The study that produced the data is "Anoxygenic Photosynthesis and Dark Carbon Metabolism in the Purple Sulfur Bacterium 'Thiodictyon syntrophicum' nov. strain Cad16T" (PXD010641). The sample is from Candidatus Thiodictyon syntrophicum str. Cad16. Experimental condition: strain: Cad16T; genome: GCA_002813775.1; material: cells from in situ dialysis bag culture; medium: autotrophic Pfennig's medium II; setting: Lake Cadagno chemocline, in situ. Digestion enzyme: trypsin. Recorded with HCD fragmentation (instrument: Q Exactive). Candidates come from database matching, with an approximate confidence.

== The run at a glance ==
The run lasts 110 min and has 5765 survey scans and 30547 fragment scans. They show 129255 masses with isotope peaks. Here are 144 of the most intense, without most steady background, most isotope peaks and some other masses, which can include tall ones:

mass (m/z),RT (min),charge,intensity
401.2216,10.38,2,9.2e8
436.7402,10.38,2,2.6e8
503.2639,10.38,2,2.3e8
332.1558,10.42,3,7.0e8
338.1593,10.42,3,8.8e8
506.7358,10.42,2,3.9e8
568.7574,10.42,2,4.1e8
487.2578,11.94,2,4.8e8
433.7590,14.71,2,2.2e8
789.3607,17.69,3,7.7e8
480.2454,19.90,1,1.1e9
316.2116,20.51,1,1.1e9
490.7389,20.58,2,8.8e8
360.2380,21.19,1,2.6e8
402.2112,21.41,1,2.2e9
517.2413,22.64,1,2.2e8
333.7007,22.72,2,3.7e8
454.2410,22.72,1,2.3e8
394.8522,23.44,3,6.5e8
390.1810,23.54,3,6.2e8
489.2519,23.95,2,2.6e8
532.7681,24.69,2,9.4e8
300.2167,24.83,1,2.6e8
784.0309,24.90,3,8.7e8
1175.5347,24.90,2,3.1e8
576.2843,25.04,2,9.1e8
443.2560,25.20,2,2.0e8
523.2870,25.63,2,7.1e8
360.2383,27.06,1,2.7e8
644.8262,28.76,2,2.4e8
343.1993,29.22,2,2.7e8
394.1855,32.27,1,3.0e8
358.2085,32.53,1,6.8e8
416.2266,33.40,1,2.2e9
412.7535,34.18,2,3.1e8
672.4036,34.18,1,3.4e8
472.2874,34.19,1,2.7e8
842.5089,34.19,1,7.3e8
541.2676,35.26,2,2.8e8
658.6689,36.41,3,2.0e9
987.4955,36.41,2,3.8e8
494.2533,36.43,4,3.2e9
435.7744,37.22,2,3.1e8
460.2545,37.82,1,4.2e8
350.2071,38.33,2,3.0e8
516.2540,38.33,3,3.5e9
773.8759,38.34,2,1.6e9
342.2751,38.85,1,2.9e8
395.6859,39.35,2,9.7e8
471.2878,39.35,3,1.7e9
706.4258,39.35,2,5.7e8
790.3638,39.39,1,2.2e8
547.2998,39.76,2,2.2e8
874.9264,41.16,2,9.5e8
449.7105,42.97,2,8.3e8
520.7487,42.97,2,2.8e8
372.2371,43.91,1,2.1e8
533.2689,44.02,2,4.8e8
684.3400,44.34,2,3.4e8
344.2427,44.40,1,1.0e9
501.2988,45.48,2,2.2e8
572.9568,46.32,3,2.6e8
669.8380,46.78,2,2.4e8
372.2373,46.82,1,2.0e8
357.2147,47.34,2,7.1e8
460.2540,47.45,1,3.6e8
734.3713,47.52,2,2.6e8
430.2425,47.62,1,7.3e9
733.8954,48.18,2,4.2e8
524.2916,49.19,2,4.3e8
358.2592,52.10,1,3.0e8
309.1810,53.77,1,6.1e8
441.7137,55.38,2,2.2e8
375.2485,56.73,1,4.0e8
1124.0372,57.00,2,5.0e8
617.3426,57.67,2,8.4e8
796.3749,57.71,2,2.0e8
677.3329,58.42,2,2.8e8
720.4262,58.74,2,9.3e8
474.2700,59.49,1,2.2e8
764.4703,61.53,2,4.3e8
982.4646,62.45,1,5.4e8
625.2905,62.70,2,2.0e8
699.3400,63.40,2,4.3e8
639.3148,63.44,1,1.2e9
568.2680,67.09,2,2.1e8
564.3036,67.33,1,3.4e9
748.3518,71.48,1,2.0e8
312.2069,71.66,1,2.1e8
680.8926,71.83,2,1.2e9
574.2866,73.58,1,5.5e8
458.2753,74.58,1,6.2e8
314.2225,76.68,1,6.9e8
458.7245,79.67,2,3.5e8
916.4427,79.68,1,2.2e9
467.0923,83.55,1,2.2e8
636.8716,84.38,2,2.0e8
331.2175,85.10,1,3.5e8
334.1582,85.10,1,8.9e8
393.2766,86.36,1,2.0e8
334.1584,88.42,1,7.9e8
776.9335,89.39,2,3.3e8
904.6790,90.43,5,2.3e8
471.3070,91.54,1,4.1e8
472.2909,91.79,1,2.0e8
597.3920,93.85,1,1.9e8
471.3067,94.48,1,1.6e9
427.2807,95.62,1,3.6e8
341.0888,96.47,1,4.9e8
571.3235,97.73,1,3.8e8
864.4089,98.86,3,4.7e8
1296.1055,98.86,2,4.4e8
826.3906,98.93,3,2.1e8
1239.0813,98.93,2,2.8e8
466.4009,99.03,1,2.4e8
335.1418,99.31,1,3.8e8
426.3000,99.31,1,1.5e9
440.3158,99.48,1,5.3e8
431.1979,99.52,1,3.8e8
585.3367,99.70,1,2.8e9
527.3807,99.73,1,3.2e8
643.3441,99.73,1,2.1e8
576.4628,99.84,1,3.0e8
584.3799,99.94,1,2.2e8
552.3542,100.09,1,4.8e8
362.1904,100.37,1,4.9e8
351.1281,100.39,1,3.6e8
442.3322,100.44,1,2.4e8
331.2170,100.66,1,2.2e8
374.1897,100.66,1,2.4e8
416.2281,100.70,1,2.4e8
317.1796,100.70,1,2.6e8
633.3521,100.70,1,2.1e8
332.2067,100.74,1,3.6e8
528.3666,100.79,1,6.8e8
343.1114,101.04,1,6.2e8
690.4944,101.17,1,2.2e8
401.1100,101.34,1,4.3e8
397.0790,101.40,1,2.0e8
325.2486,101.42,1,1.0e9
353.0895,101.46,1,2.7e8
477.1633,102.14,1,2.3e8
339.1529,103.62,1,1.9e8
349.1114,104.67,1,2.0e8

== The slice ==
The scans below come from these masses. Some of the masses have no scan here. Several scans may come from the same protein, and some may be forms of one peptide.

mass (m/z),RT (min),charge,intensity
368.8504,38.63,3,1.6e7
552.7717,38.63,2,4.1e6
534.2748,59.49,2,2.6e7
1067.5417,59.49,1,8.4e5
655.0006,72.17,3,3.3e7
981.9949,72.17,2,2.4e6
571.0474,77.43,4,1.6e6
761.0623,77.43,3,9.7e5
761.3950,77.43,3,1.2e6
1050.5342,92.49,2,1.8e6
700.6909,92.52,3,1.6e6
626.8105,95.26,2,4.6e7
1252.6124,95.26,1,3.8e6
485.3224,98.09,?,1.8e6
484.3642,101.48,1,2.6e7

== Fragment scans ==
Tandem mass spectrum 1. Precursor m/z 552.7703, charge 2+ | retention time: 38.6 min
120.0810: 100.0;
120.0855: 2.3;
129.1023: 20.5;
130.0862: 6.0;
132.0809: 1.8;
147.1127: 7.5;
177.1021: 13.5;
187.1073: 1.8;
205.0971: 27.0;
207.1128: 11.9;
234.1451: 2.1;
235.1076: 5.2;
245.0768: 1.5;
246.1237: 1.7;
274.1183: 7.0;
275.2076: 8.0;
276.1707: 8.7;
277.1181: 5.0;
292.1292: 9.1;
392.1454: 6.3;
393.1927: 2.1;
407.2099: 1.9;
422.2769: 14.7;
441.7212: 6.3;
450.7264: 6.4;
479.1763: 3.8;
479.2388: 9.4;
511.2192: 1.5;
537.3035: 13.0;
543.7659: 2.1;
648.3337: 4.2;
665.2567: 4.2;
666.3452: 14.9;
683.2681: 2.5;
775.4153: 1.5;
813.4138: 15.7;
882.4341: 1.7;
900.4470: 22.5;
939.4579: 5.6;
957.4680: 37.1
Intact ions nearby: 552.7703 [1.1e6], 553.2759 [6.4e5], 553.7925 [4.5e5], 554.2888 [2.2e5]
Fragment ions: y1 +K 147.11, y2 +K 275.21, y3 +F 422.28, y4 +D 537.30, y5 +E 666.35, y6 +F 813.41, y6++ 407.21, y7 +S 900.45, y7++ 450.73, y8 +G 957.47, y8++ 479.24, b2 +FG 205.10, b3 +S 292.13, b6 +FED 683.27, y1-H2O 129.10, y1-NH3 130.09, y5-H2O 648.33, y7-H2O 882.43, y7-H2O++ 441.72, y8-H2O 939.46, b3-H2O 274.12, b6-H2O 665.26, a2 177.10, p-H2O++ 543.77, int SF-CO 207.11, int SF 235.11, int ED 245.08, int FK 276.17, int FE 277.12, int FED 392.15, int SFED 479.18, F immonium 120.08
Suggested sequence: FGSFEDFKK
Confidence in the match: very strong, 99%
From: Superoxide dismutase (THSYN_22720, A0A2K8UD25, Candidatus Thiodictyon)

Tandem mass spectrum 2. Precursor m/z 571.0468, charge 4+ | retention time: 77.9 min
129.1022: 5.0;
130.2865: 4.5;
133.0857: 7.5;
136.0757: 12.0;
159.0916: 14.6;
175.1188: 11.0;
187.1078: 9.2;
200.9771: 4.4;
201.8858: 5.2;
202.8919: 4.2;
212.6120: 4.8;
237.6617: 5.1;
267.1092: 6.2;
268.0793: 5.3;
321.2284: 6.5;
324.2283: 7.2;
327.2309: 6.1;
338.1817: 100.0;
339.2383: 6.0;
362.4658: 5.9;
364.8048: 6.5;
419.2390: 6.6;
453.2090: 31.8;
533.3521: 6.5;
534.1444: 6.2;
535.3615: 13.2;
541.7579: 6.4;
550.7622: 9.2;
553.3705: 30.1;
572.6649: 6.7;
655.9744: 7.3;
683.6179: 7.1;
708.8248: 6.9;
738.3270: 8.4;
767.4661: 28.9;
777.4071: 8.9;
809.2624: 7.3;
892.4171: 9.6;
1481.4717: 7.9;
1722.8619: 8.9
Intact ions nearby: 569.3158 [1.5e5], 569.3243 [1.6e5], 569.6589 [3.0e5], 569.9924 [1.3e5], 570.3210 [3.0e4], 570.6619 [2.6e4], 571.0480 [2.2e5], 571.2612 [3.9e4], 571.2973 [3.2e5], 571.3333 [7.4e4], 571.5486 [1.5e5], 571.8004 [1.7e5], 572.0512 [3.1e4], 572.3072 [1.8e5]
Fragment ions: y1 +R 175.12, y2 +Y 338.18, y3 +D 453.21, y6 +YYI 892.42, y8++ +HA 550.76, b3 +KPL 339.24, b5 +LT 553.37, b7 +VD 767.47, y8-H2O++ 541.76, b3-H2O 321.23, b5-H2O 535.36, int EH 267.11, int PLL 324.23, Y immonium 136.08, W immonium 159.09
Suggested sequence: KPLLTVDVWEHAYYIDYR
Confidence in the match: strong, 90%
From: Superoxide dismutase (THSYN_22720, A0A2K8UD25, Candidatus Thiodictyon)

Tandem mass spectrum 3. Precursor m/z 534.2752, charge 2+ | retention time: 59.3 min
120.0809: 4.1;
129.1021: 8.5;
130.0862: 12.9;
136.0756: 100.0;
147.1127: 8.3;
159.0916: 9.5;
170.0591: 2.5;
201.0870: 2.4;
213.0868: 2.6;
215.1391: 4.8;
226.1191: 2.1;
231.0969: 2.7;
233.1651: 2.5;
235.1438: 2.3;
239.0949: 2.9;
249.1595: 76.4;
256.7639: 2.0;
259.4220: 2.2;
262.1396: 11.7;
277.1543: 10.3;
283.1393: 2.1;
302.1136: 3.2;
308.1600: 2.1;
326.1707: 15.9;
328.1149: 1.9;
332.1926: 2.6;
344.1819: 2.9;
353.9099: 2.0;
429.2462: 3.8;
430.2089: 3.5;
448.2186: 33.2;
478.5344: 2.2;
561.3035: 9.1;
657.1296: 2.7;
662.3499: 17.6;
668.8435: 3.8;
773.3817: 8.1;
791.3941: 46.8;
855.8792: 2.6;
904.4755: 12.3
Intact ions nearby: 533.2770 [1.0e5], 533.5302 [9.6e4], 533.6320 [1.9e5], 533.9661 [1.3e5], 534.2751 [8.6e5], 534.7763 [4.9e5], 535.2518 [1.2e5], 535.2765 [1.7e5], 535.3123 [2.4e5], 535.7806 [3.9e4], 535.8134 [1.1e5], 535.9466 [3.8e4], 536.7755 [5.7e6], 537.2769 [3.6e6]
Fragment ions: y1 +K 147.11, y2 +D 262.14, y3 +W 448.22, y4 +I 561.30, y5 +T 662.35, y6 +E 791.39, y7 +L 904.48, b2 +YL 277.15, y1-H2O 129.10, y1-NH3 130.09, y3-H2O 430.21, y6-H2O 773.38, a2 249.16, int ET-H2O 213.09, int TI 215.14, int ET 231.10, int WD 302.11, int LET-H2O 326.17, int LET 344.18, Y immonium 136.08, W immonium 159.09
Suggested sequence: YLETIWDK
Confidence in the match: very strong, 99%
From: Superoxide dismutase (THSYN_22720, A0A2K8UD25, Candidatus Thiodictyon)

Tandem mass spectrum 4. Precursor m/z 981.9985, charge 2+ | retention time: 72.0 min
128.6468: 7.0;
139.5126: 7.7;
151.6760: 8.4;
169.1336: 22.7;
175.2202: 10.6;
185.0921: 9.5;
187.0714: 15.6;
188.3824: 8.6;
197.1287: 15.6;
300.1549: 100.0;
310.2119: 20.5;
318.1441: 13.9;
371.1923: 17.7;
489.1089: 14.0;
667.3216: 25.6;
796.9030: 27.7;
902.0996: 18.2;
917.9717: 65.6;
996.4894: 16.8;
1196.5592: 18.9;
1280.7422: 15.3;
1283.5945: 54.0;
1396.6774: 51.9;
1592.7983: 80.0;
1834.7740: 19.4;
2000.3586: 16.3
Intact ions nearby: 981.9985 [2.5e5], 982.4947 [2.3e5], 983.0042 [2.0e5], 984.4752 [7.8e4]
Fragment ions: y5 667.32, y8 +TID 996.49, y10 +AE 1196.56, y11 +S 1283.59, y12 +I 1396.68, y14 +PV 1592.80, y14++ 796.90, b2 +DA 187.07, b3 +L 300.15, b4 +A 371.19, int PV-CO 169.13, int PV 197.13, int PVI 310.21
Suggested sequence: DALAPVISAETIDYHYGK
Confidence in the match: strong, 90%
From: Superoxide dismutase (THSYN_22720, A0A2K8UD25, Candidatus Thiodictyon)

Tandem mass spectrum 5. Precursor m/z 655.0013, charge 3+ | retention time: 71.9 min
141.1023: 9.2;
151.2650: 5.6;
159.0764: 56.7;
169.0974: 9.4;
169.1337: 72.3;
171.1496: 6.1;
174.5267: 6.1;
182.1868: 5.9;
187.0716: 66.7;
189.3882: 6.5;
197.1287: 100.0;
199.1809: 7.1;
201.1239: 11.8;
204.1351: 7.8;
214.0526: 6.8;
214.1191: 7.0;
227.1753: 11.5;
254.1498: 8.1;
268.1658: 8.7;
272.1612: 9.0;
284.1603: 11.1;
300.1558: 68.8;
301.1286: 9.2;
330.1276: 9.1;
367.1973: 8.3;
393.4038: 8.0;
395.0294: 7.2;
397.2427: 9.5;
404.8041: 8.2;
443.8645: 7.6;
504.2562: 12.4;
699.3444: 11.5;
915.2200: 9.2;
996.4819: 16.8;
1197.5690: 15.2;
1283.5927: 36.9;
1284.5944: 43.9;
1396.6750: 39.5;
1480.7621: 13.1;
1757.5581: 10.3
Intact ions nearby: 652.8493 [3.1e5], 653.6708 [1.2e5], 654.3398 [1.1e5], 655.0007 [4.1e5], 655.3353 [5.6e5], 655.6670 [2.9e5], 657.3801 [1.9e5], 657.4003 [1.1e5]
Same neutral mass as scan 4, in a different charge state and at about the same time. Shared peaks include that scan's b2, b3, y8, y11 and y12.
Fragment ions: y2 +GK 204.14, y3 +Y 367.20, y4 +H 504.26, y8 996.48, y11 +SAE 1283.59, y12 +I 1396.68, b2 +DA 187.07, b3 +L 300.16, a2 159.08, a3 272.16, int AP-CO 141.10, int AP 169.10, int PV-CO 169.13, int PV 197.13, int IS 201.12, int APV 268.17, int YH 301.13, int PVIS 397.24, y11 isotope 1284.59
Suggested sequence: DALAPVISAETIDYHYGK
Confidence in the match: strong, 90%
From: Superoxide dismutase (THSYN_22720, A0A2K8UD25, Candidatus Thiodictyon)

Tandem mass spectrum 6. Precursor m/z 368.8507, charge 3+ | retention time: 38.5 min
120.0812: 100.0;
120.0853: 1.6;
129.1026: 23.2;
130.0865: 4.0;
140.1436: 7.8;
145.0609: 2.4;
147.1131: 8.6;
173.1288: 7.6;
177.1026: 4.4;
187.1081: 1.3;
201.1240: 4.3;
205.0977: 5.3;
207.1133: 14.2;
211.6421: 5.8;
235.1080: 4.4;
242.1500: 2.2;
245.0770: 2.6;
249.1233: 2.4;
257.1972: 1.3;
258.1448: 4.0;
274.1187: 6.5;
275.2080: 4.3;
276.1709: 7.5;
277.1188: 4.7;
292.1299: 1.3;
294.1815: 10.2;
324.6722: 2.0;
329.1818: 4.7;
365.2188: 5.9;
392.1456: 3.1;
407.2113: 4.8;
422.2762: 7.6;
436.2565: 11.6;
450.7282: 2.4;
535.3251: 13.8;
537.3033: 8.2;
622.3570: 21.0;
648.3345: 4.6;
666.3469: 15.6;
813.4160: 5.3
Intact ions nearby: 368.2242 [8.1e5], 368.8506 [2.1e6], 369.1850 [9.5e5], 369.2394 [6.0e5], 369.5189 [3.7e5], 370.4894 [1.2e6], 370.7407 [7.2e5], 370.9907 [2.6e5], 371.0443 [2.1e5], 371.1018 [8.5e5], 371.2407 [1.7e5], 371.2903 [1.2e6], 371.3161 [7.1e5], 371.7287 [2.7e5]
Same neutral mass as scan 1, in a different charge state and at about the same time. The peaks in common include that scan's y1, y2, y3, y4, y5, y6, y6++ and y7++.
Fragment ions: y1 +K 147.11, y2 +K 275.21, y3 +F 422.28, y3++ 211.64, y4 +D 537.30, y5 +E 666.35, y6 +F 813.42, y6++ 407.21, y7++ +S 450.73, b2 +FG 205.10, b3 +S 292.13, y1-H2O 129.10, y1-NH3 130.09, y2-H2O 257.20, y5-H2O 648.33, y5-H2O++ 324.67, b3-H2O 274.12, a2 177.10, int GS 145.06, int SF-CO 207.11, int SF 235.11, int ED 245.08, int FE-CO 249.12, int FK 276.17, int FE 277.12, int FED 392.15, F immonium 120.08
Suggested sequence: FGSFEDFKK
Confidence in the match: very strong, 99%
From: Superoxide dismutase (THSYN_22720, A0A2K8UD25, Candidatus Thiodictyon)

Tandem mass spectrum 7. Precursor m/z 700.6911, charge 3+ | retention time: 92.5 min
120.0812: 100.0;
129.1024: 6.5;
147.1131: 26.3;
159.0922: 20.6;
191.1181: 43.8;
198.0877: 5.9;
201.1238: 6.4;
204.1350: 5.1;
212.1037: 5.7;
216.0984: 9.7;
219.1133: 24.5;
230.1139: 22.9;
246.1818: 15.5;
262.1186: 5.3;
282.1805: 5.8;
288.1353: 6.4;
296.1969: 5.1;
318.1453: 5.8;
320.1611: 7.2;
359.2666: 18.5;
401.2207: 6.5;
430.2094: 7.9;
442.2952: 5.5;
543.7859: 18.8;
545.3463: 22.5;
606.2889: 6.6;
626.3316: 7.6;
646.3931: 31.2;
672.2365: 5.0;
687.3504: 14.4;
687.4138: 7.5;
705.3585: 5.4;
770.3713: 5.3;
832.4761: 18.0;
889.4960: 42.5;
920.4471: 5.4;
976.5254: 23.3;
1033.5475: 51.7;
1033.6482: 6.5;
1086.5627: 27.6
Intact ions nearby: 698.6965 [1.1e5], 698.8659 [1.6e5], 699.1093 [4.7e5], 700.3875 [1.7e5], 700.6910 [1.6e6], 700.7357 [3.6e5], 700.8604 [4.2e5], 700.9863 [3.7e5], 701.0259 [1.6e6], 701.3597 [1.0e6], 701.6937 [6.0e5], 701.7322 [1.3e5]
Fragment ions: y1 +K 147.11, y2 +V 246.18, y3 +L 359.27, y4 +W 545.35, y5 +T 646.39, y6 +W 832.48, y7 +G 889.50, y8 +S 976.53, y9 +G 1033.55, b2 +AF 219.11, b3 +T 320.16, b6 +QSA 606.29, b7 +V 705.36, b9 +TN 920.45, y1-H2O 129.10, b4-H2O 430.21, b7-H2O 687.35, a2 191.12, int QS-H2O 198.09, int VT 201.12, int TQ-H2O 212.10, int QS 216.10, int TQ 230.11, int NF 262.12, int WT 288.14, int TWL 401.22, F immonium 120.08, W immonium 159.09
Suggested sequence: AFTQSAVTNFGSGWTWLVK
Confidence in the match: very strong, 99%
From: Superoxide dismutase (THSYN_22720, A0A2K8UD25, Candidatus Thiodictyon)

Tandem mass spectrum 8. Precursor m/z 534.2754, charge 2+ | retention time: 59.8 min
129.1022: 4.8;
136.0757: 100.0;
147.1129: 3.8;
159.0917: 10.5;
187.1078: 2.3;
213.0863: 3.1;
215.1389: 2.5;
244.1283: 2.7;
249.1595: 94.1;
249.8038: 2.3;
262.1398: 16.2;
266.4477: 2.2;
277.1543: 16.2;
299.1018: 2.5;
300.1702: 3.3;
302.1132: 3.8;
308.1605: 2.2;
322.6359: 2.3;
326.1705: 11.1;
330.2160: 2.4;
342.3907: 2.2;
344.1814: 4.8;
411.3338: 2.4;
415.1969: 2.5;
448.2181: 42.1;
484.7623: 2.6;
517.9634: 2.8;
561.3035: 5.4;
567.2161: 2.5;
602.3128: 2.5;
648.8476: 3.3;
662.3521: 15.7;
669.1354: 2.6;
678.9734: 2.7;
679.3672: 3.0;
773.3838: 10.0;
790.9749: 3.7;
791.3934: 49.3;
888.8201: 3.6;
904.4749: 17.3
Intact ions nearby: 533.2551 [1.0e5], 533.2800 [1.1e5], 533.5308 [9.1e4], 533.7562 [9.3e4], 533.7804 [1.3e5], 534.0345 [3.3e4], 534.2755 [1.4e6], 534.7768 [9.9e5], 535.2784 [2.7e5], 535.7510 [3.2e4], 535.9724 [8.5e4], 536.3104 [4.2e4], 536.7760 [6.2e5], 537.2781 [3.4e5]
Same precursor as scan 3. The peaks in common include scan 3's b2, y1, y2, y3, y4, y5, y6 and y7.
Fragment ions: y1 +K 147.11, y2 +D 262.14, y3 +W 448.22, y4 +I 561.30, y5 +T 662.35, y6 +E 791.39, y7 +L 904.47, b2 +YL 277.15, y1-H2O 129.10, y2-H2O 244.13, y6-H2O 773.38, b5-H2O 602.31, a2 249.16, int TI 215.14, int IW 300.17, int WD 302.11, int LET-H2O 326.17, int LET 344.18, int IWD 415.20, Y immonium 136.08, W immonium 159.09
Suggested sequence: YLETIWDK
Confidence in the match: very strong, 99%
From: Superoxide dismutase (THSYN_22720, A0A2K8UD25, Candidatus Thiodictyon)

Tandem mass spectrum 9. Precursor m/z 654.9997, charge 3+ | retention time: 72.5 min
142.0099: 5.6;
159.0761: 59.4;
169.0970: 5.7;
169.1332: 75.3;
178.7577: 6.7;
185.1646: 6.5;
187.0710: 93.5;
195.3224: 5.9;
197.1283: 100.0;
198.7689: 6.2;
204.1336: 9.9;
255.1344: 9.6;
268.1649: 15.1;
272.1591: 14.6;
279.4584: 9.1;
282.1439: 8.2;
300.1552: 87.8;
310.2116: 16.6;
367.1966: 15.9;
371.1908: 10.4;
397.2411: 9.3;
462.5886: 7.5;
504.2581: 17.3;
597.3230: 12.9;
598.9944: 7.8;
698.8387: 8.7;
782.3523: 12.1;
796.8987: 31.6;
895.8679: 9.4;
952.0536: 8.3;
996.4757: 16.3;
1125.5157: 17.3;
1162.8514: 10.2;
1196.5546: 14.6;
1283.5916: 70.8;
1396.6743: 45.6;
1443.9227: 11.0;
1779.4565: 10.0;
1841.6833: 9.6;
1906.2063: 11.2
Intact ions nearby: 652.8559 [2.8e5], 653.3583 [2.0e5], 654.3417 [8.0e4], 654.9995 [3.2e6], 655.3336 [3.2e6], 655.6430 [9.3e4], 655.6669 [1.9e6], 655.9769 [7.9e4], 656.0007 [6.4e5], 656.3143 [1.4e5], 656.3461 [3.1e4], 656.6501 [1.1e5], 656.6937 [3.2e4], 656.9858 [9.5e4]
The same precursor as scan 5. Shared peaks include that scan's b2, b3, y2, y3, y4, y8, y11 and y12.
Fragment ions: y2 +GK 204.13, y3 +Y 367.20, y4 +H 504.26, y6 +DY 782.35, y8 +TI 996.48, y9 +E 1125.52, y10 +A 1196.55, y11 +S 1283.59, y12 +I 1396.67, y12++ 698.84, y14++ +PV 796.90, b2 +DA 187.07, b3 +L 300.16, b4 +A 371.19, b3-H2O 282.14, a2 159.08, a3 272.16, int AP 169.10, int PV-CO 169.13, int PV 197.13, int APV 268.16, int PVI 310.21, int PVIS 397.24, int PVISAE 597.32
Suggested sequence: DALAPVISAETIDYHYGK
Confidence in the match: very strong, 99%
From: Superoxide dismutase (THSYN_22720, A0A2K8UD25, Candidatus Thiodictyon)

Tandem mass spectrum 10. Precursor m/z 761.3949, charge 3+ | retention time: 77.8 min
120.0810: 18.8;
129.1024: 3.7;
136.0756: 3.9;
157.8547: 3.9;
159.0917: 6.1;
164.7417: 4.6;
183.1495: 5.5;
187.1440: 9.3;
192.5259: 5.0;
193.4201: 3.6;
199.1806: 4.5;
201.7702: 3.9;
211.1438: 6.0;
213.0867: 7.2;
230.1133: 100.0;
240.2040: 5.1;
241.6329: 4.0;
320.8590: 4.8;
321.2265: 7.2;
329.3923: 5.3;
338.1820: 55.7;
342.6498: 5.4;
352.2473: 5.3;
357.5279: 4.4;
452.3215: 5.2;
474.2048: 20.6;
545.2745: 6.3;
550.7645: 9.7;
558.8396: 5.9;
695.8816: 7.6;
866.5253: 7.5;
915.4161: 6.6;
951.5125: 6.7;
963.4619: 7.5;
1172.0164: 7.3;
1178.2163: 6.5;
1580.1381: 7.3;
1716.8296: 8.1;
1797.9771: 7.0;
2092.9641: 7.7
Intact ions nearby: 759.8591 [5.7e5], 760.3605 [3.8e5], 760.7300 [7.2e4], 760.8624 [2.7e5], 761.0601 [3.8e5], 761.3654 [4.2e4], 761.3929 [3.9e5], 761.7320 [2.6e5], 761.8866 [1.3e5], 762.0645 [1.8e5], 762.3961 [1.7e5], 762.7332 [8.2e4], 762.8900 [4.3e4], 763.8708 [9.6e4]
Fragment ions: y2 +YR 338.18, y7 963.46, y8++ +H 550.76, y14++ 915.42, b4 452.32, b8 866.53, b3-H2O 321.23, Y immonium 136.08, W immonium 159.09
Suggested sequence: KPLLTVDVWEHAYYIDYR picked at isotope +1
Confidence in the match: strong, 90%
From: Superoxide dismutase (THSYN_22720, A0A2K8UD25, Candidatus Thiodictyon)

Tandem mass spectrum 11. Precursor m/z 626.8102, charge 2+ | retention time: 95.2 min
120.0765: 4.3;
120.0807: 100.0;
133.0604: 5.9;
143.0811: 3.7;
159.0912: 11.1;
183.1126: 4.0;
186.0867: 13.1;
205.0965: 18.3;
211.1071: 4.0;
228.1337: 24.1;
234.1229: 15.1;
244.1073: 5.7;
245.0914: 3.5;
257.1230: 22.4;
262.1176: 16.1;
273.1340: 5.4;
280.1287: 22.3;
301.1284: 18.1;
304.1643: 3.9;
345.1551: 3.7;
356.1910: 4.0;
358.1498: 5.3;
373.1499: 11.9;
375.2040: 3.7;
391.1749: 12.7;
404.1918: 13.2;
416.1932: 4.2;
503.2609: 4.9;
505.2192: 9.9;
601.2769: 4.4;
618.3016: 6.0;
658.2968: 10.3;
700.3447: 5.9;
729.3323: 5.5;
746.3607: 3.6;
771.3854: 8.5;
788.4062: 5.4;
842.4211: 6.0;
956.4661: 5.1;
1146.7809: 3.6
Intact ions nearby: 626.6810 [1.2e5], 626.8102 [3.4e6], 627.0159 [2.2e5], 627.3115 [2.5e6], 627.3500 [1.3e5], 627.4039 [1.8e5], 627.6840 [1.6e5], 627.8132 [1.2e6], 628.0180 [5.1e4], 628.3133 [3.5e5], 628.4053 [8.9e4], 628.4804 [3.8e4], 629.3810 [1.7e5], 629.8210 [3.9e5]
Fragment ions: y2 +GG 133.06, y3 +F 280.13, b2 +IN 228.13, b5 +WGF 618.30, b7 +VA 788.41, y3-H2O 262.12, b2-NH3 211.11, b5-NH3 601.28, b6-NH3 700.34, b7-NH3 771.39, b8-NH3 842.42, b9-NH3 956.47, int AA 143.08, int AN 186.09, int GF 205.10, int WG 244.11, int AAN 257.12, int NW-CO 273.13, int NW 301.13, int GFV 304.16, int VAAN 356.19, int NWG 358.15, int GFVA 375.20, int WGF 391.17, int AANF 404.19, int NWGF 505.22, F immonium 120.08, W immonium 159.09
Suggested sequence: INWGFVAANFGG
Confidence in the match: strong, 90%
From: Superoxide dismutase (THSYN_22720, A0A2K8UD25, Candidatus Thiodictyon)

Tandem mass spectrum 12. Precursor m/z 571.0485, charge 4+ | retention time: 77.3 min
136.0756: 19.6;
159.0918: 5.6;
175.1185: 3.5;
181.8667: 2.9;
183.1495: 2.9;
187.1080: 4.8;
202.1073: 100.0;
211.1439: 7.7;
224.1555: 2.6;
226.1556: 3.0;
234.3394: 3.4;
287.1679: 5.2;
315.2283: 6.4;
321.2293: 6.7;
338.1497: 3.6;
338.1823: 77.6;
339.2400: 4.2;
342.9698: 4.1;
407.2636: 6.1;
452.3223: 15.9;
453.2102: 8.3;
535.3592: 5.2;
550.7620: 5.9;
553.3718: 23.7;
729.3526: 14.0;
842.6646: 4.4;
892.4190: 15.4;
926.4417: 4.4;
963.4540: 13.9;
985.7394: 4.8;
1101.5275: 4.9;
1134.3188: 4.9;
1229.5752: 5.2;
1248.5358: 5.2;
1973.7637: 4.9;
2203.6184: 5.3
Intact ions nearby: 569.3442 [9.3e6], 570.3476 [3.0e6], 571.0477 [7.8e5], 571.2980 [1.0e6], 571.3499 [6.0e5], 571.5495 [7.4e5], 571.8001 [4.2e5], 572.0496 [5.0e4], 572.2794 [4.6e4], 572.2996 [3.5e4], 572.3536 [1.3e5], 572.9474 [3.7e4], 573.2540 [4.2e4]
Same precursor as scan 2. Recurring here: that scan's b3, b5, y1, y2, y3, y6 and y8++.
Fragment ions: y1 +R 175.12, y2 +Y 338.18, y3 +D 453.21, y5 +YI 729.35, y6 +Y 892.42, y7 +A 963.45, y8++ +H 550.76, y9 +E 1229.58, b2 +KP 226.16, b3 +L 339.24, b4 +L 452.32, b5 +T 553.37, b3-H2O 321.23, b5-H2O 535.36, int PL-CO 183.15, int PL 211.14, Y immonium 136.08, W immonium 159.09
Suggested sequence: KPLLTVDVWEHAYYIDYR
Confidence in the match: very strong, 99%
From: Superoxide dismutase (THSYN_22720, A0A2K8UD25, Candidatus Thiodictyon)

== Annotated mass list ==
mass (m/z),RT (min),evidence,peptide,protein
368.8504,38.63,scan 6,FGSFEDFKK,Superoxide dismutase (A0A2K8UD25)
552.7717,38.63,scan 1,FGSFEDFKK,Superoxide dismutase (A0A2K8UD25)
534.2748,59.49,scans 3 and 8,YLETIWDK,Superoxide dismutase (A0A2K8UD25)
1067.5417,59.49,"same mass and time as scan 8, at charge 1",YLETIWDK,Superoxide dismutase (A0A2K8UD25)
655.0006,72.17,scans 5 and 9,DALAPVISAETIDYHYGK,Superoxide dismutase (A0A2K8UD25)
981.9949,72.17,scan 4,DALAPVISAETIDYHYGK,Superoxide dismutase (A0A2K8UD25)
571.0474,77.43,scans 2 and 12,KPLLTVDVWEHAYYIDYR,Superoxide dismutase (A0A2K8UD25)
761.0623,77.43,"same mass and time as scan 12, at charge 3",KPLLTVDVWEHAYYIDYR,Superoxide dismutase (A0A2K8UD25)
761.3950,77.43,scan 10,KPLLTVDVWEHAYYIDYR picked at isotope +1,Superoxide dismutase (A0A2K8UD25)
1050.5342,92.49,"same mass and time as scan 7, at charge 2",AFTQSAVTNFGSGWTWLVK,Superoxide dismutase (A0A2K8UD25)
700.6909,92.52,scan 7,AFTQSAVTNFGSGWTWLVK,Superoxide dismutase (A0A2K8UD25)
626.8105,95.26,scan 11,INWGFVAANFGG,Superoxide dismutase (A0A2K8UD25)
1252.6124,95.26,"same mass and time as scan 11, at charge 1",INWGFVAANFGG,Superoxide dismutase (A0A2K8UD25)
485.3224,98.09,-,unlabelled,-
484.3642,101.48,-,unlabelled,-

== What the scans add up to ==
- Scans 1, 2, 3, 4, 5, 6, 7, 8, 9, 10, 11 and 12: 6 peptides of Superoxide dismutase (THSYN_22720, A0A2K8UD25, Candidatus Thiodictyon). These scans cover residues 13-30, 101-128, 151-168 and 174-193 of its 193 residues.